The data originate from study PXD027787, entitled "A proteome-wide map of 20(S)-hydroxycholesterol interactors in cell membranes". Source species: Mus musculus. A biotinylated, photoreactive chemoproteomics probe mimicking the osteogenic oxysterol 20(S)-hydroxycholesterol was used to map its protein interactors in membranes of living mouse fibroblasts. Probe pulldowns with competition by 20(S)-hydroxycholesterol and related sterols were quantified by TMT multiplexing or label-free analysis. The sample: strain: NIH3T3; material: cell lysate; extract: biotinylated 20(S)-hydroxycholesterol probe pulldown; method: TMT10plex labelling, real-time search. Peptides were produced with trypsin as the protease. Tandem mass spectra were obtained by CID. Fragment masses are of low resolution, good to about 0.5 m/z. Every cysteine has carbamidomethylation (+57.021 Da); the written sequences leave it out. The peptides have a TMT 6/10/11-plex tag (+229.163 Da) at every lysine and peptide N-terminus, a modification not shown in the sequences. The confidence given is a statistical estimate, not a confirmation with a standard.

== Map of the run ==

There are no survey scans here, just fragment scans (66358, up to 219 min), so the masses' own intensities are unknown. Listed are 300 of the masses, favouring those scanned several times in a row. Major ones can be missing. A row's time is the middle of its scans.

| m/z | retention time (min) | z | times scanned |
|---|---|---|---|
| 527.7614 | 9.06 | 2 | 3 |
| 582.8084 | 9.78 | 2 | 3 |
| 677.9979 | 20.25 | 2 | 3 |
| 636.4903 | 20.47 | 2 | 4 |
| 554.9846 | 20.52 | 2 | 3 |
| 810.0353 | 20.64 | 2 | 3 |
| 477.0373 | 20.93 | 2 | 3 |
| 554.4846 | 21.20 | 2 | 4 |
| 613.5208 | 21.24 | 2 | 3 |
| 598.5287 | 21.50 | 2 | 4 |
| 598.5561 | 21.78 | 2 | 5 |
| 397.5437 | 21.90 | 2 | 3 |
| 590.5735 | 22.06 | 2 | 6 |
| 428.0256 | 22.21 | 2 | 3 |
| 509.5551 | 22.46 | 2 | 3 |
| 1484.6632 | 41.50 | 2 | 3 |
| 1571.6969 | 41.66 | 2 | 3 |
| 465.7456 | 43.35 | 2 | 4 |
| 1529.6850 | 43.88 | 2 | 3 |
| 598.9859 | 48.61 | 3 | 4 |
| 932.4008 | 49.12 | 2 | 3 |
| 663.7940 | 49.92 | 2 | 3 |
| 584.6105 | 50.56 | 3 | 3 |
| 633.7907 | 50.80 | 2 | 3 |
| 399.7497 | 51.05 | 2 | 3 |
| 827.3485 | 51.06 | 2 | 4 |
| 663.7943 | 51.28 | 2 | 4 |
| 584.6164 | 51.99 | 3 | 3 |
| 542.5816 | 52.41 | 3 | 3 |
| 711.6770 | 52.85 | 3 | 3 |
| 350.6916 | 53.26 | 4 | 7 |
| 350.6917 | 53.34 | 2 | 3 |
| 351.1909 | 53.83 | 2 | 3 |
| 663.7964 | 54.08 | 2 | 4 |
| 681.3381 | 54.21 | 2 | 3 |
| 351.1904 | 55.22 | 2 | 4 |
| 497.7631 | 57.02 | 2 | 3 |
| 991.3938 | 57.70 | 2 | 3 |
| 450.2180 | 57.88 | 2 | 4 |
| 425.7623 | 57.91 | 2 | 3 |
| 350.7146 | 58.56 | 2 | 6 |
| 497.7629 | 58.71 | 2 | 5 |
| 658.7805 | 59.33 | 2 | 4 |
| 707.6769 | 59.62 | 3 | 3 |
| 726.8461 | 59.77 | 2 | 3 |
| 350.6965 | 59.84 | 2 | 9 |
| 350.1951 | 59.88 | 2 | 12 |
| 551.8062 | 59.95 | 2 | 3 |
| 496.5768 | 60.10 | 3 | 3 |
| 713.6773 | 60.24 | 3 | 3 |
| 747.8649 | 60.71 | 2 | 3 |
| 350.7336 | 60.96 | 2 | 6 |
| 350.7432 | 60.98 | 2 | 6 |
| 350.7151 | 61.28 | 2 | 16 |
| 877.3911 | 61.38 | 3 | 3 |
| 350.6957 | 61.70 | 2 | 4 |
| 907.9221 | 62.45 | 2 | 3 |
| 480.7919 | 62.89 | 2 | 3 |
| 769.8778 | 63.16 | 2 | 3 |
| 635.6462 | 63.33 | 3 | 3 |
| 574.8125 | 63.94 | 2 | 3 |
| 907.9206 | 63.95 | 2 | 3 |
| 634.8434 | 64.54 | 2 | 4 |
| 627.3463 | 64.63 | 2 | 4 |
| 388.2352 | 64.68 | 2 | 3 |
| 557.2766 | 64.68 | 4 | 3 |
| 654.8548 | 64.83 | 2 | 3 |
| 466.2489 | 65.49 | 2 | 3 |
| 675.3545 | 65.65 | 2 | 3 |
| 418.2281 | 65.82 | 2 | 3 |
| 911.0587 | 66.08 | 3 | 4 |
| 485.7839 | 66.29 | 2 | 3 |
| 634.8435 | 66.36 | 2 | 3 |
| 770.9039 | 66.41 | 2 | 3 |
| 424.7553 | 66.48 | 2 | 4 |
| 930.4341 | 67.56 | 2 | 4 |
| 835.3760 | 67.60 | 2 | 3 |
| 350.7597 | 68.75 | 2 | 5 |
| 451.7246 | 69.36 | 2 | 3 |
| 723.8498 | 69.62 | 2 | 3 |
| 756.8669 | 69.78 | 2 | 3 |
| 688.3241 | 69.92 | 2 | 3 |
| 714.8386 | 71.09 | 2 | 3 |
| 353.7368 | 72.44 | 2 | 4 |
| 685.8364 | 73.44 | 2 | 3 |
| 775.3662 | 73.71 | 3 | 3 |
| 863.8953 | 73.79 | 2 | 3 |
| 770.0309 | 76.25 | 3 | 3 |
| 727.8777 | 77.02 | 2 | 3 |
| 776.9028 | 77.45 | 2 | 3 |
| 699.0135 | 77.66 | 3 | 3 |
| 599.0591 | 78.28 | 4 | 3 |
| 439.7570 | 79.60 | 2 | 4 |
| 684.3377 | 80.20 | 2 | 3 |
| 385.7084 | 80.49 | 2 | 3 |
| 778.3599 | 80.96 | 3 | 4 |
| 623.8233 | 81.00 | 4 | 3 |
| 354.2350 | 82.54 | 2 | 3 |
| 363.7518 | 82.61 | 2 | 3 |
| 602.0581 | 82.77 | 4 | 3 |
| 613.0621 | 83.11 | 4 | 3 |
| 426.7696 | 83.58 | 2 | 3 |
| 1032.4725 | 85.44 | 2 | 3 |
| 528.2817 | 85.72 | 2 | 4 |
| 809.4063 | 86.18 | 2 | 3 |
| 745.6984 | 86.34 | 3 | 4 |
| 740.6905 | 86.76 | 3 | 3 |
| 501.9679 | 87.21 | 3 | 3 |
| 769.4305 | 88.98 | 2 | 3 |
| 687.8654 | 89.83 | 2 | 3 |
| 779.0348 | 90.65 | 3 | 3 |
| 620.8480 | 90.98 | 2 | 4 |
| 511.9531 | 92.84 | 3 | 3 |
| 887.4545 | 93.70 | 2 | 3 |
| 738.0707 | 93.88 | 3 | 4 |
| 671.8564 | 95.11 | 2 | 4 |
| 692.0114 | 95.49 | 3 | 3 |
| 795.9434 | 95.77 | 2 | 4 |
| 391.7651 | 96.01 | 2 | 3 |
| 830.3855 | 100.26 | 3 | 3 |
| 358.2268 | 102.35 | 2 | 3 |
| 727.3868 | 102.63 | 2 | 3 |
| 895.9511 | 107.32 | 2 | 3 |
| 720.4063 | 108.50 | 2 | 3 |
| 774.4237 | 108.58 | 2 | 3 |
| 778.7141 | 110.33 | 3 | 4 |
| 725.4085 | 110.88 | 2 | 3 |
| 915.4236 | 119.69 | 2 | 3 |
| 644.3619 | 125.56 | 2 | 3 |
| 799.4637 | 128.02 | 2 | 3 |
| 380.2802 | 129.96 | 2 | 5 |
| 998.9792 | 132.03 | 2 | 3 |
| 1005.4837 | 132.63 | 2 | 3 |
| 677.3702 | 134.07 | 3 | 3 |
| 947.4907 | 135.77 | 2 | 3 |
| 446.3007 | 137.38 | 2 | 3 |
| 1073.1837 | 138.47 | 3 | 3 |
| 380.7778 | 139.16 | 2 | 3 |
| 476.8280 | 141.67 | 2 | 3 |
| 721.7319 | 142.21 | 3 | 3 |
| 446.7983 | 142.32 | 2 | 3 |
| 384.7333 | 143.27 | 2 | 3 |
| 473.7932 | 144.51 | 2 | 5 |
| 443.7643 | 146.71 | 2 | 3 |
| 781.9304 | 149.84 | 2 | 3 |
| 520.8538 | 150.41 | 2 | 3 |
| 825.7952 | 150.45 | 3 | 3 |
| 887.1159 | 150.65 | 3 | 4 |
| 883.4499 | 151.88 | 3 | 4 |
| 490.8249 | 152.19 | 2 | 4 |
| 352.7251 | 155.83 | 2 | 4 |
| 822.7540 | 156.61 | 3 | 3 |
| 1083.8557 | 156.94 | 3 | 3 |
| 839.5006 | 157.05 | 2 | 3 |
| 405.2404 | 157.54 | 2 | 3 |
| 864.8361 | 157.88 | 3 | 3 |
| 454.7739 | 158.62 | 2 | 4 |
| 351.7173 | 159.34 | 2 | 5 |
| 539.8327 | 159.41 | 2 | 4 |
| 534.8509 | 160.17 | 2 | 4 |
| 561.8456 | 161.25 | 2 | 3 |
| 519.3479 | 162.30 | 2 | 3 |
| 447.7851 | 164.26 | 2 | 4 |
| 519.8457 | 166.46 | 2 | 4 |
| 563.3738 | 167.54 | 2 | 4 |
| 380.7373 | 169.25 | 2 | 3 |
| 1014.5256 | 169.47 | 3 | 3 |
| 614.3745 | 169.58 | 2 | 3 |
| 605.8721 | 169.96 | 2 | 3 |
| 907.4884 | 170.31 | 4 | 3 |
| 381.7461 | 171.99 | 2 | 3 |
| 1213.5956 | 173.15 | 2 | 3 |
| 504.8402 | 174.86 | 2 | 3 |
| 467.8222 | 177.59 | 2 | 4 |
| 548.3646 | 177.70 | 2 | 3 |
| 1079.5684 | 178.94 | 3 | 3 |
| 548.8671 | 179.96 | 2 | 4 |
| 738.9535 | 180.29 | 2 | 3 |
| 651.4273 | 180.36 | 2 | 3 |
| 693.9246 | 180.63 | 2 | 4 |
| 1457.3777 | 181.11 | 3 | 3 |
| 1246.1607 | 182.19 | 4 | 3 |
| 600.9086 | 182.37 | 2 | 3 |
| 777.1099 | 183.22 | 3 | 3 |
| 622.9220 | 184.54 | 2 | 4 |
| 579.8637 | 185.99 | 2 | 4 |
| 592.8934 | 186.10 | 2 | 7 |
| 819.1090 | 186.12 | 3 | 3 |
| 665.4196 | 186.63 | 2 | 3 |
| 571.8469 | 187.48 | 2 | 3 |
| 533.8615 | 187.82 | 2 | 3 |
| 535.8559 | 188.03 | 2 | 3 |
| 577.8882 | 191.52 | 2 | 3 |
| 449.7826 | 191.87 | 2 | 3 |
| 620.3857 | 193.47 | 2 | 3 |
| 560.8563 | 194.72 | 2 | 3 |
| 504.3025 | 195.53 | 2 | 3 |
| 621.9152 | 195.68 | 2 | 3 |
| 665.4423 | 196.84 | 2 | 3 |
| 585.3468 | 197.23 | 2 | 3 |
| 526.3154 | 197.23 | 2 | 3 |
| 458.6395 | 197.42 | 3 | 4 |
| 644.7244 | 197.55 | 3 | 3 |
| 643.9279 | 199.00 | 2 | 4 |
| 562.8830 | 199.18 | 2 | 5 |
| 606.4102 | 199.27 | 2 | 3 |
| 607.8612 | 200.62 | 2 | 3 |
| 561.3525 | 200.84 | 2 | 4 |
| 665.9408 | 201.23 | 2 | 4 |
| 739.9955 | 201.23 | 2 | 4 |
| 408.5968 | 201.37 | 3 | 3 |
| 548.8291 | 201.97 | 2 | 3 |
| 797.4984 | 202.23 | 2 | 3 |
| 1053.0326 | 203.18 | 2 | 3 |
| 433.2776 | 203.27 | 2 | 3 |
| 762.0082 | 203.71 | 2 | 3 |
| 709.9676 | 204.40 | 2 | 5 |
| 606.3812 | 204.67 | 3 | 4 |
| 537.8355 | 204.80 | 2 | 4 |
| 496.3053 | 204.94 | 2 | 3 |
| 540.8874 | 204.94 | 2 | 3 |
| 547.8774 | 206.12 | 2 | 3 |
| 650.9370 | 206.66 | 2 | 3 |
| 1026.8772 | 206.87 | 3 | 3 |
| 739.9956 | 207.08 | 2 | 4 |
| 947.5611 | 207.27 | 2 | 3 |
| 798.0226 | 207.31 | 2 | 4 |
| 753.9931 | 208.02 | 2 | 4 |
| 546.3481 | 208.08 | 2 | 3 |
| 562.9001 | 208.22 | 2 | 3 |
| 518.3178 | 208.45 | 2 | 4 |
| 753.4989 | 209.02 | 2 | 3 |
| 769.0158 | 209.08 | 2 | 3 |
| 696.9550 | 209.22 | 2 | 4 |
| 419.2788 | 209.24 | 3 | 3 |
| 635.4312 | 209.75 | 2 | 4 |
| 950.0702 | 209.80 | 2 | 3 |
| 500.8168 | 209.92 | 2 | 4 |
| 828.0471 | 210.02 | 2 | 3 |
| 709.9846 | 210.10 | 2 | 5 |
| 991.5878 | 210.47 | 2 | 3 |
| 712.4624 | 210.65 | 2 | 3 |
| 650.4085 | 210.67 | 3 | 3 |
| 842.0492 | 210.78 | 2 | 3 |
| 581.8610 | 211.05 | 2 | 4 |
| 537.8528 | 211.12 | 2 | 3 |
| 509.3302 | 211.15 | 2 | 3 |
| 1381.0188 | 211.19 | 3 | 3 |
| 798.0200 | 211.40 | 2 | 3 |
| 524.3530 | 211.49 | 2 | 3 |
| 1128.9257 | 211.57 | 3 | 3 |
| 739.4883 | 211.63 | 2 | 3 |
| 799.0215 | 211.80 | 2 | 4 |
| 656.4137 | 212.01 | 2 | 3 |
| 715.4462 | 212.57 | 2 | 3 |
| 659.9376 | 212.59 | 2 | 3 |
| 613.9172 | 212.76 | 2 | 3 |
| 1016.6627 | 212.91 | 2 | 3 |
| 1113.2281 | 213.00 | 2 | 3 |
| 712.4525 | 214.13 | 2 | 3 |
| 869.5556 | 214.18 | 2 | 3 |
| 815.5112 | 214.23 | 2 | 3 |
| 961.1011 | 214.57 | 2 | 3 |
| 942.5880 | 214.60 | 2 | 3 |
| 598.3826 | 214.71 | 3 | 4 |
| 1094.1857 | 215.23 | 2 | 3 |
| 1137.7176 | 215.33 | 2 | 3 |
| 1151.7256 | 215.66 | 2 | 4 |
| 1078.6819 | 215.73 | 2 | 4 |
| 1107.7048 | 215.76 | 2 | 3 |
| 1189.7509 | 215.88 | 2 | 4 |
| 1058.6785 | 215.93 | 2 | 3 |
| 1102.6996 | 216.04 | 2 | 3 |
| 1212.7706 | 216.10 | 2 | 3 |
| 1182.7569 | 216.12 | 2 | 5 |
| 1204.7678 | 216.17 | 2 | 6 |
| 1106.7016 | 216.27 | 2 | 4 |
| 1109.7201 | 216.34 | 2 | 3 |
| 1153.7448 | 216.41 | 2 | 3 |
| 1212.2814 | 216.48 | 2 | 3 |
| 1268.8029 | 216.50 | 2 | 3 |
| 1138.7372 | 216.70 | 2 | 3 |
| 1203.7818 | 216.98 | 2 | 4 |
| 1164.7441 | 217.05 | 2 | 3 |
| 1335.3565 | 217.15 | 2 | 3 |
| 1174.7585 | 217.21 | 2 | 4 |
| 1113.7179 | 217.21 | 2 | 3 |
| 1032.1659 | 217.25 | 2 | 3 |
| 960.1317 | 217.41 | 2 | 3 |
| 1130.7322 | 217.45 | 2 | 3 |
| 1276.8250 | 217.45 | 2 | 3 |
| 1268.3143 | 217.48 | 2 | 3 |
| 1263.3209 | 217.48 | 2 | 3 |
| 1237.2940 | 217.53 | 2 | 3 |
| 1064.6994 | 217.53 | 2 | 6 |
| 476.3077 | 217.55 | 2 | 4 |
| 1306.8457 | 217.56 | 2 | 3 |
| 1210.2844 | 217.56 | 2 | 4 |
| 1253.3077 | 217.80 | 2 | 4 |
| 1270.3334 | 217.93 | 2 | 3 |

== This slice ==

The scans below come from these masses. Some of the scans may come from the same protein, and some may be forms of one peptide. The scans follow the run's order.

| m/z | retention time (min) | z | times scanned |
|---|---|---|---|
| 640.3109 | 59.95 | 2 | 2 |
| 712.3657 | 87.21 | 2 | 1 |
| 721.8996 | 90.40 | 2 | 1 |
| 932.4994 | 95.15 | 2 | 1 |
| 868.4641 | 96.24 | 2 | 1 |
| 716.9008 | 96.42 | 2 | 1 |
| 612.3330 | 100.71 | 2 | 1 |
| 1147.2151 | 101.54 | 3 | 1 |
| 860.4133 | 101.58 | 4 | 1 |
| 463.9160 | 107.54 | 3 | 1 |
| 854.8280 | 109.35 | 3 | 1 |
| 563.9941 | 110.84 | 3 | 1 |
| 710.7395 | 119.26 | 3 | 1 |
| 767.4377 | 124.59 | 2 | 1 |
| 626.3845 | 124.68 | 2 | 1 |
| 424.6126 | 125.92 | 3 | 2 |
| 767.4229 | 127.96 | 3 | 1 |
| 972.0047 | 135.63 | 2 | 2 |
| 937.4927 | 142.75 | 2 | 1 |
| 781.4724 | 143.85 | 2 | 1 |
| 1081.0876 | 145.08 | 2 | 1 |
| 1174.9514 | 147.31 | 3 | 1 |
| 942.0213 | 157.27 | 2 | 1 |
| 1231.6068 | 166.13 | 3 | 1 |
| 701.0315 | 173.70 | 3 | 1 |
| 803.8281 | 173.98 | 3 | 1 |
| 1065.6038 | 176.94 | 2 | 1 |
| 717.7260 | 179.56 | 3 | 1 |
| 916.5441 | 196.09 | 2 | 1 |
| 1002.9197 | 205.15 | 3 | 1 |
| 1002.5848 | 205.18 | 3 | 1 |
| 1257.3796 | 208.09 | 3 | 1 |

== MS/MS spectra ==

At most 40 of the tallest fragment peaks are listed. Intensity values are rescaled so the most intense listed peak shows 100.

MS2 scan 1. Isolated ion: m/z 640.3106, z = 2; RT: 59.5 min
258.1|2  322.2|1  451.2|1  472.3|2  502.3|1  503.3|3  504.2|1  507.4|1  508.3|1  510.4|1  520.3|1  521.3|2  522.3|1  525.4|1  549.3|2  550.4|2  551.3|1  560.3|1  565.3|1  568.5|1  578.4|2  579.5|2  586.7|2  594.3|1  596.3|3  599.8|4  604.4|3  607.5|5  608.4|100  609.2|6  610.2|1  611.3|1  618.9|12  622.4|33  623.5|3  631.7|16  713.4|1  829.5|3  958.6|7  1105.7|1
Interpreted peaks: y2+ at 322.2 | parent-H2O++ at 631.7 | b5+ at 829.5 | b6+ at 958.6
Sequence: LENNEEM[Oxidation]R
Probability: 0.90
Protein: Transforming growth factor beta receptor type 3 (Tgfbr3, A0A0R4J097)

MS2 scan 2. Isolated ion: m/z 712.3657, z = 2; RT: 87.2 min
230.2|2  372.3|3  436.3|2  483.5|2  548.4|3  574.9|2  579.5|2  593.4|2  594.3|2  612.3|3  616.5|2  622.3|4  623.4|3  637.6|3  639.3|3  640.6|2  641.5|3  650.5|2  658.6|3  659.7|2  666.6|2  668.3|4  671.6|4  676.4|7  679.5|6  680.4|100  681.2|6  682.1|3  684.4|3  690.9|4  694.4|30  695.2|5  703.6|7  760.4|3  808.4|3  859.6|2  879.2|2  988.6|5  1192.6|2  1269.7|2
Interpreted peaks: y4+ at 436.3 | parent-H2O++ at 703.6 | b5+ at 760.4 | b7+ at 988.6 | b9+ at 1192.6
Sequence: TGCLVVEM[Oxidation]GGR
Probability: 0.90
Protein: Large ribosomal subunit protein uL16m (Mrpl16, Q99N93)

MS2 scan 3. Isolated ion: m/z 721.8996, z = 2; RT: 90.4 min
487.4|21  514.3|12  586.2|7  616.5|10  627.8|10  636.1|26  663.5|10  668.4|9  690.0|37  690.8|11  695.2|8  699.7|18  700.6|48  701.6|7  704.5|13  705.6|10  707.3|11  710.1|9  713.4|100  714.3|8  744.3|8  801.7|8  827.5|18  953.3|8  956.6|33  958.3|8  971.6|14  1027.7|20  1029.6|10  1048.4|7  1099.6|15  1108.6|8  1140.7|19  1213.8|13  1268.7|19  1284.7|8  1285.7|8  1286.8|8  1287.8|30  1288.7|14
Interpreted peaks: y4+ at 487.4 | b3+ at 586.2 | y5+ at 616.5 | parent-H2O++ at 713.4 | b5+ at 827.5 | b6+ at 956.6 | y8+ at 971.6 | b7+ at 1027.7 | y9+ at 1099.6 | b8+ at 1140.7 | b9+ at 1268.7
Sequence: NQNLQEALQR
Probability: 0.99
Protein: Oxidized low-density lipoprotein receptor 1 (Olr1, Q9EQ09)

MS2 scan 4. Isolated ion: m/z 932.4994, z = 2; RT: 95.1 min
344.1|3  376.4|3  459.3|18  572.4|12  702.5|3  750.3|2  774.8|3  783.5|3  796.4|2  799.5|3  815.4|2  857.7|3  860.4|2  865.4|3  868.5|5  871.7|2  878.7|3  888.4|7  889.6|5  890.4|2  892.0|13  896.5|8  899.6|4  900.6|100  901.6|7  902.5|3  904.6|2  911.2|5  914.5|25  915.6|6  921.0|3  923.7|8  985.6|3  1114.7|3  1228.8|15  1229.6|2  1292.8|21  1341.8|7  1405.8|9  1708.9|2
Interpreted peaks: y1+ at 376.4 | b2+ at 459.3 | b3+ at 572.4 | b6+ at 857.7 | parent-H2O++ at 923.7 | b7+ at 985.6 | b8+ at 1114.7 | b9+ at 1228.8 | y9+ at 1292.8 | b10+ at 1341.8 | y10+ at 1405.8
Sequence: NDIPSTQENLM[Oxidation]K
Probability: 0.99
Protein: Transforming growth factor beta receptor type 3 (Tgfbr3, A0A0R4J097)

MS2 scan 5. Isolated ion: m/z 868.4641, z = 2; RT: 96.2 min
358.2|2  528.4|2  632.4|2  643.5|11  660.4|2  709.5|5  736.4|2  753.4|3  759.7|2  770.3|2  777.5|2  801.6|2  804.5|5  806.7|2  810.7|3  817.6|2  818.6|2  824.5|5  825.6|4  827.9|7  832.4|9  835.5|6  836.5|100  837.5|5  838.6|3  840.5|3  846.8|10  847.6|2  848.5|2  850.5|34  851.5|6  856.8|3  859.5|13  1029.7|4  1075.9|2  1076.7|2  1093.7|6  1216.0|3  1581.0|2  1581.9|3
Interpreted peaks: b3+ at 528.4 | y4+ at 632.4 | b4+ at 643.5 | b5-H2O+ at 753.4 | y5+ at 818.6 | parent-H2O++ at 859.5 | y7+ at 1093.7
Sequence: QVADQM[Oxidation]WQAGK
Probability: 0.90
Protein: Protein YIPF3 (Yipf3, Q3UDR8)

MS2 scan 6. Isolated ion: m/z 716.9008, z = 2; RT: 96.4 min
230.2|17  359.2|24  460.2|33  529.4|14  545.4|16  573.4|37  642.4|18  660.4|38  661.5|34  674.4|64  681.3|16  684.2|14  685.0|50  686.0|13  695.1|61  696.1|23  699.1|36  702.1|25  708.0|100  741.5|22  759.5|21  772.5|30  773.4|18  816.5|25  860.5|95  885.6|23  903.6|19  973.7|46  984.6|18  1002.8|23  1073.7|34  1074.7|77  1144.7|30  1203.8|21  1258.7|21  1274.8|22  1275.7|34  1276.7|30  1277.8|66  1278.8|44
Interpreted peaks: b1+ at 359.2 | b2+ at 460.2 | a3+ at 545.4 | b3+ at 573.4 | b4-H2O+ at 642.4 | b4+ at 660.4 | y8+ at 674.4 | parent-H2O++ at 708.0 | b5-H2O+ at 741.5 | b5+ at 759.5 | b6+ at 816.5 | y10+ at 860.5 | b7-H2O+ at 885.6 | b7+ at 903.6 | y11+ at 973.7 | b8-H2O+ at 984.6 | b8+ at 1002.8 | b9+ at 1073.7 | y12+ at 1074.7 | b10+ at 1144.7 | b12+ at 1258.7
Sequence: ETLSVGSVAAGGR
Probability: 0.99
Protein: Histidine--tRNA ligase, mitochondrial (Hars2, Q99KK9)

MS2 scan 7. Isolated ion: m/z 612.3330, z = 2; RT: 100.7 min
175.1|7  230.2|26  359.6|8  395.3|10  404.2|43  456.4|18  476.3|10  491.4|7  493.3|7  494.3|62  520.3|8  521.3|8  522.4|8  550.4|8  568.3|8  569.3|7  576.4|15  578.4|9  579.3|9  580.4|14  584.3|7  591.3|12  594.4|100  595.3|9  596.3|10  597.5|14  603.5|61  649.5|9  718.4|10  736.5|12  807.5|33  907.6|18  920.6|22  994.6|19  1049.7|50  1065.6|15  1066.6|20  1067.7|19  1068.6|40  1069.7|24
Interpreted peaks: y1+ at 175.1 | a4+ at 550.4 | b4+ at 578.4 | parent-H2O++ at 603.5 | b5+ at 649.5 | b6-H2O+ at 718.4 | b6+ at 736.5 | b7+ at 807.5 | y9+ at 907.6 | b8+ at 920.6 | b9+ at 1049.7
Sequence: SGGFASALER
Probability: 0.99
Protein: Small ribosomal subunit protein bS1m (Mrps28, Q9CY16)

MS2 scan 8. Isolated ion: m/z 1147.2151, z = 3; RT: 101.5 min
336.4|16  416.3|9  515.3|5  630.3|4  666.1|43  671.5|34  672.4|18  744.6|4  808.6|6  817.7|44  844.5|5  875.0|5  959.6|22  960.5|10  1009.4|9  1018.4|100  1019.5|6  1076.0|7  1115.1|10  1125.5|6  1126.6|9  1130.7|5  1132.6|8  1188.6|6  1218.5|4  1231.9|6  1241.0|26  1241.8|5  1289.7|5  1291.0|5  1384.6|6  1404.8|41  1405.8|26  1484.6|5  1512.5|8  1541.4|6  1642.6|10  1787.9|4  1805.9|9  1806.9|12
Interpreted peaks: no ion series assigned
Sequence: no reliable match

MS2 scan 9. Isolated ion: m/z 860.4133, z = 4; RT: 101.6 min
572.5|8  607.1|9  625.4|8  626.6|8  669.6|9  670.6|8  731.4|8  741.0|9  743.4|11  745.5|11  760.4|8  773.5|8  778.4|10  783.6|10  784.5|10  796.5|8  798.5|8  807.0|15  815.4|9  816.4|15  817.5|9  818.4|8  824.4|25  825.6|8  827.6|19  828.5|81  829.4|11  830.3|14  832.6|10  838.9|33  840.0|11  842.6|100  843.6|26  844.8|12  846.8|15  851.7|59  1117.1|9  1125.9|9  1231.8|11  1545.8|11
Interpreted peaks: y5+ at 572.5 | b5+ at 743.4 | a6+ at 816.4 | y25+++ at 827.6 | y23-H2O++ at 1117.1 | y23++ at 1125.9 | y25-H2O++ at 1231.8
Sequence: ELAEATDTQTDGTGADTSDASSVSLDVRPGSR
Probability: 0.90
Protein: Testis-expressed protein 264 homolog (Tex264, E9Q137)

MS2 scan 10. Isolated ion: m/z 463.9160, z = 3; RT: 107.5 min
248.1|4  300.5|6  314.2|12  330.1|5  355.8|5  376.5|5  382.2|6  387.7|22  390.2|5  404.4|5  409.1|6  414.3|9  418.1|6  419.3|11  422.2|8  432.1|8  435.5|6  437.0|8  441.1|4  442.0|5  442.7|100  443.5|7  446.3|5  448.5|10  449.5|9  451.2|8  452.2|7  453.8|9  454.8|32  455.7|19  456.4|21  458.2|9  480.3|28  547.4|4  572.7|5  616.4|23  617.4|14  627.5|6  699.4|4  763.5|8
Interpreted peaks: b3++ at 314.2 | y6++ at 382.2 | b4++ at 387.7 | y4+ at 456.4 | parent-H2O+++ at 458.2 | b2+ at 480.3 | y5+ at 616.4 | b3+ at 627.5 | y6+ at 763.5
Sequence: IHFM[Oxidation]CPLAR
Probability: 0.99
Protein: Testis-expressed protein 264 homolog (Tex264, E9Q137)

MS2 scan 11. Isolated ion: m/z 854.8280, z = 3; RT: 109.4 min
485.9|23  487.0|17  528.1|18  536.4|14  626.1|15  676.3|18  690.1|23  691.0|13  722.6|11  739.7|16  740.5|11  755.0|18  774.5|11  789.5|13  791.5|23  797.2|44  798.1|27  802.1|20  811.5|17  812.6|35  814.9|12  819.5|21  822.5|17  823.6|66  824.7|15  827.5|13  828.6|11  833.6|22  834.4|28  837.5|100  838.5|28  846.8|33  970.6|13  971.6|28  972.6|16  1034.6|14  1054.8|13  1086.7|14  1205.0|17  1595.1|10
Interpreted peaks: y6++ at 485.9 | b5++ at 528.1 | y2+ at 536.4 | b7++ at 626.1 | b8++ at 690.1 | b9++ at 739.7 | y11++ at 755.0 | y4+ at 774.5 | b10++ at 797.2 | b3-H2O+ at 811.5 | b3-NH3+ at 812.6 | y6+ at 970.6 | b5+ at 1054.8
Sequence: EKLPQPVQVDPVTHCK
Probability: 0.90
Protein: Integrin beta-1 (Itgb1, P09055)

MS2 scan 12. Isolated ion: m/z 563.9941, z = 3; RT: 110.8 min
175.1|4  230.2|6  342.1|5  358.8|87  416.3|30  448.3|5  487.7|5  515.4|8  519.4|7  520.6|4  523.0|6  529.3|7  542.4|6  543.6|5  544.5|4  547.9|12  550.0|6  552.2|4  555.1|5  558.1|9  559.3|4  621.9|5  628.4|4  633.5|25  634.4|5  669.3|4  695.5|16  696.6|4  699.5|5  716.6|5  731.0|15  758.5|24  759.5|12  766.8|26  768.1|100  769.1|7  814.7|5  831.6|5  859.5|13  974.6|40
Interpreted peaks: y1+ at 175.1 | y4++ at 358.8 | y5++ at 416.3 | b2+ at 448.3 | y2-NH3+ at 515.4 | b3+ at 519.4 | y7++ at 529.3 | parent-H2O+++ at 558.1 | y9++ at 621.9 | b4+ at 633.5 | b4+ iso1 at 634.4 | y10++ at 695.5 | y4-NH3+ at 699.5 | y4+ at 716.6 | b10++ at 758.5 | y5+ at 831.6 | b6+ at 859.5 | b7+ at 974.6
Sequence: AFANPEDALKR
Probability: 0.99
Protein: Prostaglandin E synthase (Ptges, Q9JM51)

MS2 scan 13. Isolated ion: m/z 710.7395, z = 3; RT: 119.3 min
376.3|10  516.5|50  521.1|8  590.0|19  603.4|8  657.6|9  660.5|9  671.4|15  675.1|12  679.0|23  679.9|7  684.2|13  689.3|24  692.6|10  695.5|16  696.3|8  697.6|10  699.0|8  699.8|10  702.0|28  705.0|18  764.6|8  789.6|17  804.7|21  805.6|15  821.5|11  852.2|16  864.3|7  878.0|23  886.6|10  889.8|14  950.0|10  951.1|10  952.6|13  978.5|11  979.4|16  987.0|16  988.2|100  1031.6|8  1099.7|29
Interpreted peaks: y1+ at 376.3 | b5++ at 516.5 | b6++ at 590.0 | y3+ at 603.4 | b7++ at 671.4 | b8++ at 699.8 | parent-H2O+++ at 705.0 | b9++ at 764.6 | y5+ at 789.6 | b10++ at 821.5 | y11++ at 886.6 | y6+ at 952.6 | b5+ at 1031.6 | y7+ at 1099.7
Sequence: ETVKDFYGENIK
Probability: 0.99
Protein: Aldehyde dehydrogenase family 3 member A2 (Aldh3a2, P47740)

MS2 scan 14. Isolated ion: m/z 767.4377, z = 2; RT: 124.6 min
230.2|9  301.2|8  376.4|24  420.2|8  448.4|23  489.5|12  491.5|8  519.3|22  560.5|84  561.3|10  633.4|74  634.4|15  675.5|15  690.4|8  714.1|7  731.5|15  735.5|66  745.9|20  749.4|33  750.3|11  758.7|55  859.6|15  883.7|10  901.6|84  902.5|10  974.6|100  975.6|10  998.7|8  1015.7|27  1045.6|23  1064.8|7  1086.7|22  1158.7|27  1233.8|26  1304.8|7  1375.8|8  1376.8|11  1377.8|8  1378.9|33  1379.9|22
Relative to scan 12, this peptide measures about 156.10 Da lighter. Recurring here: scan 12's b2+, b3+, b4+, b6+ and b7+. Moved by the same mass: that scan's y4+ to 560.5 (y3+ here), y5+ to 675.5 (y4+ here).
Interpreted peaks: b1+ at 301.2 | y1+ at 376.4 | a2+ at 420.2 | b2+ at 448.4 | y2+ at 489.5 | a3+ at 491.5 | b3+ at 519.3 | y3+ at 560.5 | y3+ iso1 at 561.3 | b4+ at 633.4 | b4+ iso1 at 634.4 | y4+ at 675.5 | parent-H2O++ at 758.7 | b6+ at 859.6 | y6-H2O+ at 883.7 | y6+ at 901.6 | y6+ iso1 at 902.5 | b7+ at 974.6 | b7+ iso1 at 975.6 | y7-NH3+ at 998.7 | y7+ at 1015.7 | b8+ at 1045.6 | y8+ at 1086.7 | b9+ at 1158.7 | y9+ at 1233.8
Sequence: AFANPEDALK
Probability: 0.99
Protein: Prostaglandin E synthase (Ptges, Q9JM51)

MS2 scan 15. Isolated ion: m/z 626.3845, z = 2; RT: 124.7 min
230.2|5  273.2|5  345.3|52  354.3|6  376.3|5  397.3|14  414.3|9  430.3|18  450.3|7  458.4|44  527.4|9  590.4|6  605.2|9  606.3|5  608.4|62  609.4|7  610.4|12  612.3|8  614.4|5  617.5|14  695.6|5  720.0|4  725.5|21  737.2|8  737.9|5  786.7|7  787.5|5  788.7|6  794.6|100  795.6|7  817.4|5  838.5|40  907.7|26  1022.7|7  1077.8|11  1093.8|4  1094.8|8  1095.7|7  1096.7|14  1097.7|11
Interpreted peaks: b1+ at 345.3 | y4-NH3+ at 397.3 | y4+ at 414.3 | a2+ at 430.3 | b2+ at 458.4 | y5+ or a3+ at 527.4 | b4-H2O+ at 608.4 | parent-H2O++ at 617.5 | b5+ at 725.5 | y8+ at 794.6 | y8+ iso1 at 795.6 | b6+ at 838.5 | y9+ at 907.7 | b9+ at 1077.8
Sequence: DIPAVLPAAR
Probability: 0.99
Protein: Protein YIPF3 (Yipf3, Q3UDR8)

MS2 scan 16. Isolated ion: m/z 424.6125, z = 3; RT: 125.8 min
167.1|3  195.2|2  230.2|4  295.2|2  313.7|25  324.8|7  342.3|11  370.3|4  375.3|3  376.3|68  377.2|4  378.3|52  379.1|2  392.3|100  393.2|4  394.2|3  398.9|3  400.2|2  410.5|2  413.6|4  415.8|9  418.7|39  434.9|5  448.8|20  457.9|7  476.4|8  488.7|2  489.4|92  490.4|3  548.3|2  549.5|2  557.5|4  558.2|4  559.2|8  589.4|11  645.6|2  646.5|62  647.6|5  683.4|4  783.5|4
Interpreted peaks: y3++ at 313.7 | y4++ at 342.3 | y1+ at 376.3 | b5++ at 392.3 | y5++ at 398.9 | parent-H2O+++ at 418.7 | b2+ at 476.4 | y2+ at 489.4 | y2+ iso1 at 490.4 | b3+ at 589.4 | b4+ at 646.5 | b4+ iso1 at 647.6 | y4+ at 683.4 | b5+ at 783.5
Sequence: FVIGHLK
Probability: 0.90

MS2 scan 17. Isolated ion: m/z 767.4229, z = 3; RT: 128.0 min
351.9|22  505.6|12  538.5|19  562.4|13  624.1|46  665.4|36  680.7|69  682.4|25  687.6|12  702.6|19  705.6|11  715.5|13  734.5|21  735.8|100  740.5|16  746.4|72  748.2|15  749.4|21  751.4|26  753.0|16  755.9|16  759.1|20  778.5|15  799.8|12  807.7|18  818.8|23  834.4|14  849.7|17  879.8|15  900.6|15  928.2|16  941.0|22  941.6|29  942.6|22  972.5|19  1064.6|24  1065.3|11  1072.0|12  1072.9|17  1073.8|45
Interpreted peaks: b2++ at 351.9 | y2+ at 505.6 | b5++ at 538.5 | b7++ at 624.1 | y3+ at 665.4 | b8++ at 680.7 | b2+ at 702.6 | b9-H2O++ at 753.0 | y4+ at 778.5 | b10++ at 818.8 | b3+ at 849.7 | y5+ at 941.6
Sequence: KDFPEGNIYLCEK
Probability: 0.99
Protein: Lipid droplet-associated hydrolase (Ldah, Q8BVA5)

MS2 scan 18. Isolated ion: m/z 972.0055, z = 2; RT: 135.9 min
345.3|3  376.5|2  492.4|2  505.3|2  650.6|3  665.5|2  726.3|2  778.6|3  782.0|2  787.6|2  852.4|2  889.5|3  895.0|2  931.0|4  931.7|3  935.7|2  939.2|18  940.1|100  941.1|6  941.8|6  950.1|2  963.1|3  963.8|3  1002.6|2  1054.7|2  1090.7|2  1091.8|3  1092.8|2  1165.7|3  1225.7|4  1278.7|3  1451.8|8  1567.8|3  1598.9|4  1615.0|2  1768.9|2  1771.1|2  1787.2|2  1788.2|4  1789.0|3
Compared with scan 17, this peptide measures about 357.25 Da lighter. Recurring here: scan 17's y2+, y3+, y4+ and y5+. Moved by the same mass: scan 17's b2+ to 345.3 (b1+ here), b3+ to 492.4 (b2+ here).
Interpreted peaks: b1+ at 345.3 | b2+ at 492.4 | y2+ at 505.3 | y3+ at 665.5 | y4+ at 778.6 | b6+ at 889.5 | y5+ at 941.8 | parent-H2O++ at 963.1 | b7+ at 1002.6 | y6+ at 1054.7 | b8+ at 1165.7 | y8+ at 1225.7 | b9+ at 1278.7 | y10+ at 1451.8 | b11+ at 1567.8 | y11+ at 1598.9
Sequence: DFPEGNIYLCEK
Probability: 0.99
Protein: Lipid droplet-associated hydrolase (Ldah, Q8BVA5)

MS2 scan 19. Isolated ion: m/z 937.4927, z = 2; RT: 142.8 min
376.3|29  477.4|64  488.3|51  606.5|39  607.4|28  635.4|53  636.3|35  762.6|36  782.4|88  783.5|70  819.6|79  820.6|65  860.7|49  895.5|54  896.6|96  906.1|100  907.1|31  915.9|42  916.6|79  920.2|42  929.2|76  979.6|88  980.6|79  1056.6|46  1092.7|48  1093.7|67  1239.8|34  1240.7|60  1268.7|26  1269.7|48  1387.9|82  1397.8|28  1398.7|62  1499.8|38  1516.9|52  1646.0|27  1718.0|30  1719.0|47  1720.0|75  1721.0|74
Interpreted peaks: y1+ at 376.3 | y2+ at 477.4 | b2+ at 488.3 | y3+ at 606.5 | b3+ at 635.4 | y5+ at 762.6 | b4+ at 782.4 | y6+ at 819.6 | b5+ at 895.5 | y7+ at 979.6 | y8+ at 1092.7 | y9+ at 1239.8 | b9+ at 1268.7 | b10+ at 1397.8
Sequence: EEFFLCGGVETK
Probability: 0.99
Protein: Lipid droplet-associated hydrolase (Ldah, Q8BVA5)

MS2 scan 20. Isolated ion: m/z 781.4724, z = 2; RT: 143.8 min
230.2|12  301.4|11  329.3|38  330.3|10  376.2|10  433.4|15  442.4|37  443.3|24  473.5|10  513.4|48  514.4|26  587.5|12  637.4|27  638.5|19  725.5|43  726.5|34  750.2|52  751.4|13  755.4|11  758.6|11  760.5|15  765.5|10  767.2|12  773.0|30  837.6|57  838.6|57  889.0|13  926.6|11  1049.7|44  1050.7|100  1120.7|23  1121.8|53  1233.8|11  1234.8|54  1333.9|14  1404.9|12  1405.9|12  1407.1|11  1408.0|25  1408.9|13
Interpreted peaks: a1+ at 301.4 | b1+ at 329.3 | y1+ or y5++ at 376.2 | y2+ at 433.4 | b2+ at 442.4 | b3+ at 513.4 | y4+ at 637.4 | b5+ at 725.5 | y6+ at 837.6 | y8+ at 1049.7 | y9+ at 1120.7 | y10+ at 1233.8
Sequence: VIAPDSIGFGK
Probability: 0.99
Protein: Transforming growth factor beta receptor type 3 (Tgfbr3, A0A0R4J097)

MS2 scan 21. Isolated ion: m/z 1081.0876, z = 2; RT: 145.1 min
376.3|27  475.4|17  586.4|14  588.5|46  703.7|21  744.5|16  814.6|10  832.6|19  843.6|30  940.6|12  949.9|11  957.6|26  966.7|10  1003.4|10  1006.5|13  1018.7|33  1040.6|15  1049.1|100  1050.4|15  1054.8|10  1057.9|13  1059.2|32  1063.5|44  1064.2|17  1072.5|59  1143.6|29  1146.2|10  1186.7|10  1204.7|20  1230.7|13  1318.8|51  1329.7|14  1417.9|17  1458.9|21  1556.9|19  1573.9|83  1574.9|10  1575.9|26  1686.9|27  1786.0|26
Interpreted peaks: y1+ at 376.3 | y2+ at 475.4 | b3+ at 586.4 | y3+ at 588.5 | y4+ at 703.7 | b5+ at 744.5 | y5-H2O+ at 814.6 | y5+ at 832.6 | b6+ at 843.6 | b7-NH3+ at 940.6 | b7+ at 957.6 | y7+ at 1018.7 | parent-H2O++ at 1072.5 | b8+ at 1143.6 | y8-H2O+ at 1186.7 | y8+ at 1204.7 | b9+ at 1230.7 | y9+ at 1318.8 | b10+ at 1329.7 | y10+ at 1417.9 | b11+ at 1458.9 | b12-NH3+ at 1556.9 | b12+ at 1573.9 | b12+ iso1 at 1574.9 | y12+ at 1575.9 | b13+ at 1686.9 | b14+ at 1786.0
Sequence: NNQGTVNWSVEDIVK
Probability: 0.99
Protein: Importin subunit alpha-1 (Kpna2, P52293)

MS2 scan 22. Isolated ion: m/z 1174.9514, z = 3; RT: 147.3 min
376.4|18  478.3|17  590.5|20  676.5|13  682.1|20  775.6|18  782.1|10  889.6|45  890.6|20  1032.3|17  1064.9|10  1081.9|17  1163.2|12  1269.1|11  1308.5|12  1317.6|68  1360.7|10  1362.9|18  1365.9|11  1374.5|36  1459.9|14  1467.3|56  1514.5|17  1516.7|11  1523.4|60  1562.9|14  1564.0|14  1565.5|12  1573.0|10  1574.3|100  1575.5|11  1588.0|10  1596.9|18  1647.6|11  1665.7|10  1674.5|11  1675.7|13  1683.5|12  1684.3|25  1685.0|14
Interpreted peaks: y1+ at 376.4 | b2+ at 478.3 | y3+ at 590.5 | b4+ at 676.5 | y8++ at 682.1 | b5+ at 775.6 | y10++ at 782.1 | b6+ at 889.6 | b6+ iso1 at 890.6 | y19++ at 1269.1 | y20++ at 1317.6 | b11+ at 1360.7 | y8+ at 1362.9 | y21-H2O++ at 1365.9 | y21++ at 1374.5 | b12+ at 1459.9 | b23++ at 1467.3 | y24-H2O++ at 1514.5 | b24++ at 1516.7 | y24++ at 1523.4 | y10+ at 1562.9 | y10+ iso1 at 1564.0 | b25-H2O++ at 1565.5 | b13+ at 1573.0 | b25++ at 1574.3 | y25-H2O++ at 1588.0 | y25++ at 1596.9
Sequence: TFPTVNPSTGEVICQ[Deamidated]VAEGNKEDVDK
Probability: 0.75
Not ruled out: TFPTVNPSTGEVICQVAEGN[Deamidated]KEDVDK - 0.10
Too few site-determining ions to place the modification firmly.
Protein: Aldehyde dehydrogenase, mitochondrial (Aldh2, P47738)

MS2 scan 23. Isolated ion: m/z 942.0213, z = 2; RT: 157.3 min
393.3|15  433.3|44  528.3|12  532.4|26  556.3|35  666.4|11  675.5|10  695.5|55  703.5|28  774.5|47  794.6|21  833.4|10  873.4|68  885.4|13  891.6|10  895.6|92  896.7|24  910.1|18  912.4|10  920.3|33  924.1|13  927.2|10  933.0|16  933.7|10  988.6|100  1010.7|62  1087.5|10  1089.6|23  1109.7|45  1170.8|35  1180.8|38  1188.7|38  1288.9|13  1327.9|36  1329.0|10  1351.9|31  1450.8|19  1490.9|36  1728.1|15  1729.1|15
Interpreted peaks: b1+ at 393.3 | y2+ at 433.3 | a2+ at 528.3 | y3+ at 532.4 | b2+ at 556.3 | a3+ at 675.5 | y4+ at 695.5 | b3+ at 703.5 | b4+ at 774.5 | y5+ at 794.6 | b5+ at 873.4 | y6+ at 895.6 | y6+ iso1 at 896.7 | parent-H2O++ at 933.0 | b6+ at 988.6 | y7+ at 1010.7 | b7+ at 1089.6 | y8+ at 1109.7 | b8-H2O+ at 1170.8 | y9+ at 1180.8 | b8+ at 1188.7 | y10+ at 1327.9 | y10+ iso1 at 1329.0 | b9+ at 1351.9 | b10+ at 1450.8 | y11+ at 1490.9
Sequence: YYFAVDTVYVGK
Probability: 0.99
Protein: Protein YIF1B (Yif1b, Q9CX30)

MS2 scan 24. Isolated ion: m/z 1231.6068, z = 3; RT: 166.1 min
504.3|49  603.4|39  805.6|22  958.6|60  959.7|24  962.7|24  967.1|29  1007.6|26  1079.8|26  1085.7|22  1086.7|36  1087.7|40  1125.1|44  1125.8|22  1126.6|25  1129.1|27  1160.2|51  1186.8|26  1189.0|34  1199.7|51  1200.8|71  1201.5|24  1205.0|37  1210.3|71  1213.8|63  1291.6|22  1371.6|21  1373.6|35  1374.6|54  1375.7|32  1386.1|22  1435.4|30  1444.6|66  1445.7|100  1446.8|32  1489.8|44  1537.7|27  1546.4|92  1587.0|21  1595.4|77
Interpreted peaks: y2+ at 504.3 | y3+ at 603.4 | y6+ at 958.6 | y6+ iso1 at 959.7 | b14++ at 967.1 | y7+ at 1086.7 | y18++ at 1160.2 | y8+ at 1199.7 | b9+ at 1373.6 | b10+ at 1444.6
Sequence: YM[Oxidation]NCGQTCIAPDYILCEASLQNQIVQK at M+1
Probability: 0.85
Protein: Aldehyde dehydrogenase family 3 member A2 (Aldh3a2, P47740)

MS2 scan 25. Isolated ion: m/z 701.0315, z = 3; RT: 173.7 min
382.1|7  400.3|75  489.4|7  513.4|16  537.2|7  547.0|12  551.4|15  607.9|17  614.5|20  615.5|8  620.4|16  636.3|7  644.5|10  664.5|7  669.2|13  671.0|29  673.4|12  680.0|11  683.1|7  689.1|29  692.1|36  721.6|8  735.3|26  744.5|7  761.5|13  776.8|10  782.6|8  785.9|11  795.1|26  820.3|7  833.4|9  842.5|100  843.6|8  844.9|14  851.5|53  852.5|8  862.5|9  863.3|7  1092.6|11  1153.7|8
Interpreted peaks: y4+ at 400.3 | b7++ at 489.4 | y5+ at 513.4 | b8++ at 547.0 | y6+ at 614.5 | y6+ iso1 at 615.5 | b9++ at 620.4 | b4-H2O+ at 644.5 | b10++ at 671.0 | b11-H2O++ at 735.3 | y7+ at 761.5 | b12-H2O++ at 785.9 | b12++ at 795.1 | b13-H2O++ at 842.5 | b13++ at 851.5 | y8+ at 862.5 | b8+ at 1092.6
Sequence: FTPSLDSDFTFTLPAGR
Probability: 0.90
Protein: Transmembrane emp24 domain-containing protein 5 (Tmed5, Q9CXE7)

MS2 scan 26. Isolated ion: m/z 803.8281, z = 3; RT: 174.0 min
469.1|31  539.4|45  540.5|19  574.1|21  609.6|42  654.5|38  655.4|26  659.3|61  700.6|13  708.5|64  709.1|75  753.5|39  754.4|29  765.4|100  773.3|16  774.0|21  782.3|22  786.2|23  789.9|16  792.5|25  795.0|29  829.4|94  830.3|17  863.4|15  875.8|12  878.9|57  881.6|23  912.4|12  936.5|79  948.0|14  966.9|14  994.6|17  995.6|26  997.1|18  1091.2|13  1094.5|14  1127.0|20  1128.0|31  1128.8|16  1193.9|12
Interpreted peaks: b4++ at 469.1 | y2+ at 539.4 | y2+ iso1 at 540.5 | b6++ at 574.1 | b7++ at 609.6 | y3+ at 654.5 | b8++ at 659.3 | b9++ at 708.5 | y4+ at 753.5 | b10++ at 765.4 | b11++ at 829.4 | b12++ at 878.9 | y5+ at 881.6 | b13++ or b4+ at 936.5 | y13++ at 966.9 | y6+ at 994.6
Sequence: TFTKPLAVVLQVDYK
Probability: 0.99
Protein: Transforming growth factor beta receptor type 3 (Tgfbr3, A0A0R4J097)

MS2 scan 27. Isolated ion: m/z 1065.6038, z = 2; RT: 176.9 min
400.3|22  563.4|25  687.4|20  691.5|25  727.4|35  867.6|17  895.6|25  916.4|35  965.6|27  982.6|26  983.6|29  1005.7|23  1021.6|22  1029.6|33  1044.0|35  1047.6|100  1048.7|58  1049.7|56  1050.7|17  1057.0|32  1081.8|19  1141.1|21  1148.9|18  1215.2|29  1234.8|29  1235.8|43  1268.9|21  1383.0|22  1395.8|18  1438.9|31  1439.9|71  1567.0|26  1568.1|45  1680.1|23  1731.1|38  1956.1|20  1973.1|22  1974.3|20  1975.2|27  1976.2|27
Interpreted peaks: b2+ at 400.3 | b3+ at 563.4 | b4+ at 691.5 | a6+ at 867.6 | b6+ at 895.6 | b7-NH3+ at 965.6 | b7+ at 982.6 | y9+ at 1048.7 | parent-NH3++ at 1057.0 | b8+ at 1081.8 | y11+ at 1234.8 | b11+ at 1395.8 | y13+ at 1438.9 | y14+ at 1567.0
Sequence: GLYQGFSVSVQGIIIYR at M+1
Probability: 0.75
Not ruled out: GLYQGFSVSVQ[Deamidated]GIIIYR - 0.15
The extra dalton could be deamidation or an isotope peak.
Protein: ADP/ATP translocase 1 (Slc25a4, P48962)

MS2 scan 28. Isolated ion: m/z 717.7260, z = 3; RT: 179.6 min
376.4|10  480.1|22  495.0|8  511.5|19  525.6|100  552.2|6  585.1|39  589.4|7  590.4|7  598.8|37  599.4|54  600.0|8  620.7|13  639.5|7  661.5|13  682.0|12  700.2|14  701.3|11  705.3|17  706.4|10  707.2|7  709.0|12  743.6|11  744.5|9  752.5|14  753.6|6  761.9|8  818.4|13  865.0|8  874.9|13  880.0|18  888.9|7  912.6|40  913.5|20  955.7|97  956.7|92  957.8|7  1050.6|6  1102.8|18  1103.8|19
Interpreted peaks: b6++ at 525.6 | y9++ at 552.2 | b3+ at 589.4 | b7++ at 598.8 | y10++ at 620.7 | b9++ at 705.3 | y6+ at 743.6 | b4+ at 752.5 | b4+ iso1 at 753.6 | b11++ at 818.4 | b12++ at 874.9 | b5+ at 912.6 | b5+ iso1 at 913.5 | y8+ at 955.7 | y9+ at 1102.8
Sequence: VLFYCHFPDLLLTQR
Probability: 0.99
Protein: Alpha-1,3/1,6-mannosyltransferase ALG2 (Alg2, Q9DBE8)

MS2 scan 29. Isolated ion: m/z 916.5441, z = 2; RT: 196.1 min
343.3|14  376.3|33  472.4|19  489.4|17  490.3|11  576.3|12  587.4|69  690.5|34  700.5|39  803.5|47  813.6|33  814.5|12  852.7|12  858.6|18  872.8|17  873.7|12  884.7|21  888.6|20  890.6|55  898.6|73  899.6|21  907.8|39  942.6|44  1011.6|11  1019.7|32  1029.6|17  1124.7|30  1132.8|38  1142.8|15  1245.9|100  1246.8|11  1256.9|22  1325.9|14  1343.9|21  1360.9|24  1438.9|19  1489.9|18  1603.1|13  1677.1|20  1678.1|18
Interpreted peaks: b1+ at 343.3 | y1+ at 376.3 | b2+ at 472.4 | y2+ at 489.4 | y3+ at 576.3 | b3+ at 587.4 | y4+ at 690.5 | b4+ at 700.5 | y5+ at 803.5 | b5+ at 813.6 | b5+ iso1 at 814.5 | y6+ at 890.6 | parent-H2O++ at 907.8 | b6+ at 942.6 | b7-H2O+ at 1011.6 | y7+ at 1019.7 | b7+ at 1029.6 | b8-H2O+ at 1124.7 | y8+ at 1132.8 | b8+ at 1142.8 | y9+ at 1245.9 | y9+ iso1 at 1246.8 | b9+ at 1256.9 | b10-H2O+ at 1325.9 | b10+ or y10-NH3+ at 1343.9 | y10+ at 1360.9 | b11-H2O+ at 1438.9 | y11+ at 1489.9
Sequence: LEDILESINSIK
Probability: 0.99
Protein: Transmembrane emp24 domain-containing protein 5 (Tmed5, Q9CXE7)

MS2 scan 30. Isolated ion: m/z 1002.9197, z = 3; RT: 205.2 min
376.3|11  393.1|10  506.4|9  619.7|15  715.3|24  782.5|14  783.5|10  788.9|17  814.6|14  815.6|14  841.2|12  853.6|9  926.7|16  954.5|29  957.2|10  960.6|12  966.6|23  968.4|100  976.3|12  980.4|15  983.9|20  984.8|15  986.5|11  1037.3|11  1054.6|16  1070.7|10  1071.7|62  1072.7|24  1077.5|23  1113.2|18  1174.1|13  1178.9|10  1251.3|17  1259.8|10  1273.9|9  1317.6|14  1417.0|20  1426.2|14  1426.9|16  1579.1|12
Interpreted peaks: y1+ at 376.3 | b2+ at 506.4 | b4+ at 782.5 | y5+ at 814.6 | b5+ at 853.6 | b6+ at 954.5 | b12++ at 968.4 | y7-NH3+ at 1054.6 | y7+ at 1071.7 | y7+ iso1 at 1072.7 | y14++ at 1077.5
Sequence: YLLYATSYLLFKPCPEVIK at M+1
Probability: 0.99
Protein: Lipid droplet-associated hydrolase (Ldah, Q8BVA5)

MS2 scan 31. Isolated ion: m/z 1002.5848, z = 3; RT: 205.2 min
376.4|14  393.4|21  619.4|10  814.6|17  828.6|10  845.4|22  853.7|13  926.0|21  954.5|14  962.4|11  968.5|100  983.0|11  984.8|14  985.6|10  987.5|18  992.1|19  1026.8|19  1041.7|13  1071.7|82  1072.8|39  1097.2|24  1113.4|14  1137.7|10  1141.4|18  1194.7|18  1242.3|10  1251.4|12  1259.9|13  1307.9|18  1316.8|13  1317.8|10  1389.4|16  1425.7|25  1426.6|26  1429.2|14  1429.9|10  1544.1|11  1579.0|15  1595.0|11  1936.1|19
Interpreted peaks: y1+ at 376.4 | b1+ at 393.4 | b3+ at 619.4 | y5+ at 814.6 | y10++ at 845.4 | b5+ at 853.7 | b6+ at 954.5 | b12++ at 968.5 | y12++ at 983.0 | y13++ at 1026.8 | b7+ at 1041.7 | y7+ at 1071.7 | y7+ iso1 at 1072.8
Sequence: YLLYATSYLLFKPCPEVIK
Probability: 0.99
Protein: Lipid droplet-associated hydrolase (Ldah, Q8BVA5)

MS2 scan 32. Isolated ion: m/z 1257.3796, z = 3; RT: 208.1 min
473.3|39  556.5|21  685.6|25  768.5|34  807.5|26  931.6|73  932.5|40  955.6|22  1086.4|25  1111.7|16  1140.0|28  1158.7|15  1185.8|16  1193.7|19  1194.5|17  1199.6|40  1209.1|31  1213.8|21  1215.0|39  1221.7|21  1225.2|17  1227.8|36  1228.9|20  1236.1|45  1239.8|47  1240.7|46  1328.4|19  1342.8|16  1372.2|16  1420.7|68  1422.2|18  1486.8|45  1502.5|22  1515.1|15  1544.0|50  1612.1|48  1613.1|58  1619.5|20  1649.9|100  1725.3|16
Interpreted peaks: y2+ at 473.3 | b3+ at 556.5 | y4+ at 685.6 | b5+ at 768.5 | b6+ or b15++ at 931.6 | y15++ at 1086.4 | y18++ at 1215.0 | y20++ at 1328.4 | b10+ at 1342.8 | y21++ or b21++ at 1372.2 | y22++ at 1420.7 | y9+ at 1515.1 | y10+ at 1612.1 | y10+ iso1 at 1613.1 | y11+ at 1725.3
Sequence: NPDVLYPSLNIGSFDLAIPEKIDDLVPK
Probability: 0.90
Protein: Alpha-1,3/1,6-mannosyltransferase ALG2 (Alg2, Q9DBE8)

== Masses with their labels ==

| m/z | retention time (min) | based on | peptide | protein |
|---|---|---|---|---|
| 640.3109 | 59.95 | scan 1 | LENNEEM[Oxidation]R | Tgfbr3 |
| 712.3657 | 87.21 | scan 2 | TGCLVVEM[Oxidation]GGR | Mrpl16 |
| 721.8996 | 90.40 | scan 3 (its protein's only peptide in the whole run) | NQNLQEALQR | Olr1 (rests on one peptide) |
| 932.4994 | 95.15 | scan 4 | NDIPSTQENLM[Oxidation]K | Tgfbr3 |
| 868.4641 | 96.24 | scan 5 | QVADQM[Oxidation]WQAGK | Yipf3 |
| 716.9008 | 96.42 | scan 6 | ETLSVGSVAAGGR | Hars2 |
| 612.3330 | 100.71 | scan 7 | SGGFASALER | Mrps28 |
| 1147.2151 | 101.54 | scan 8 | unassigned | - |
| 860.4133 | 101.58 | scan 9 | ELAEATDTQTDGTGADTSDASSVSLDVRPGSR | Tex264 |
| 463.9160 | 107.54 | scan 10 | IHFM[Oxidation]CPLAR | Tex264 |
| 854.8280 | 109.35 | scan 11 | EKLPQPVQVDPVTHCK | Itgb1 |
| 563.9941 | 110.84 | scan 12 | AFANPEDALKR | Ptges |
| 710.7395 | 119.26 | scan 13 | ETVKDFYGENIK | Aldh3a2 |
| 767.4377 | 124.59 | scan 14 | AFANPEDALK | Ptges |
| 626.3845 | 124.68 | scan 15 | DIPAVLPAAR | Yipf3 |
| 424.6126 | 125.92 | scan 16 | FVIGHLK | - |
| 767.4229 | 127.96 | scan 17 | KDFPEGNIYLCEK | Ldah |
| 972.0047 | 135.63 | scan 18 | DFPEGNIYLCEK | Ldah |
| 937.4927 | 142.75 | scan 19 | EEFFLCGGVETK | Ldah |
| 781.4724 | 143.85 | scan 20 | VIAPDSIGFGK | Tgfbr3 |
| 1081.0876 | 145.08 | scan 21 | NNQGTVNWSVEDIVK | Kpna2 |
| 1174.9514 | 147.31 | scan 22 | TFPTVNPSTGEVICQ[Deamidated]VAEGNKEDVDK (site uncertain) | Aldh2 |
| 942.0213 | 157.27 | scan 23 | YYFAVDTVYVGK | Yif1b |
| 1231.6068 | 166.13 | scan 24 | YM[Oxidation]NCGQTCIAPDYILCEASLQNQIVQK at M+1 | Aldh3a2 |
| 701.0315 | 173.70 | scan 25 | FTPSLDSDFTFTLPAGR | Tmed5 |
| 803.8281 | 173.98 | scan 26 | TFTKPLAVVLQVDYK | Tgfbr3 |
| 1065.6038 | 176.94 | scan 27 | GLYQGFSVSVQGIIIYR at M+1 (uncertain) | Slc25a4 |
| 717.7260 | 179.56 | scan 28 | VLFYCHFPDLLLTQR | Alg2 |
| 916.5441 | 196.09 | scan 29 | LEDILESINSIK | Tmed5 |
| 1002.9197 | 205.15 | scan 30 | YLLYATSYLLFKPCPEVIK at M+1 | Ldah |
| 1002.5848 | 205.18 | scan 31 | YLLYATSYLLFKPCPEVIK | Ldah |
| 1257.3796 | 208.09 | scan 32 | NPDVLYPSLNIGSFDLAIPEKIDDLVPK | Alg2 |

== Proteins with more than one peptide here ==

- Scans 1, 4, 20 and 26: 4 peptides of Transforming growth factor beta receptor type 3 (Tgfbr3, A0A0R4J097). These scans cover residues 296-306, 320-331, 357-364 and 745-759 of its 850 residues.
- Scans 5 and 15: 2 peptides of Protein YIPF3 (Yipf3, Q3UDR8). These scans cover residues 89-99 and 318-327 of its 347 residues.
- Scans 9 and 10: 2 peptides of Testis-expressed protein 264 homolog (Tex264, E9Q137). These scans cover residues 178-186 and 204-235 of its 309 residues.
- Scans 12 and 14: 2 peptides of Prostaglandin E synthase (Ptges, Q9JM51). These scans cover residues 44-54 of its 153 residues.
- Scans 13 and 24: 2 peptides of Aldehyde dehydrogenase family 3 member A2 (Aldh3a2, P47740). These scans cover residues 234-260 and 263-274 of its 484 residues.
- Scans 17, 18, 19, 30 and 31: 4 peptides of Lipid droplet-associated hydrolase (Ldah, Q8BVA5). These scans cover residues 13-24, 189-207 and 285-297 of its 326 residues.
- Scans 25 and 29: 2 peptides of Transmembrane emp24 domain-containing protein 5 (Tmed5, Q9CXE7). These scans cover residues 28-44 and 153-164 of its 229 residues.
- Scans 28 and 32: 2 peptides of Alpha-1,3/1,6-mannosyltransferase ALG2 (Alg2, Q9DBE8). These scans cover residues 133-147 and 195-222 of its 415 residues.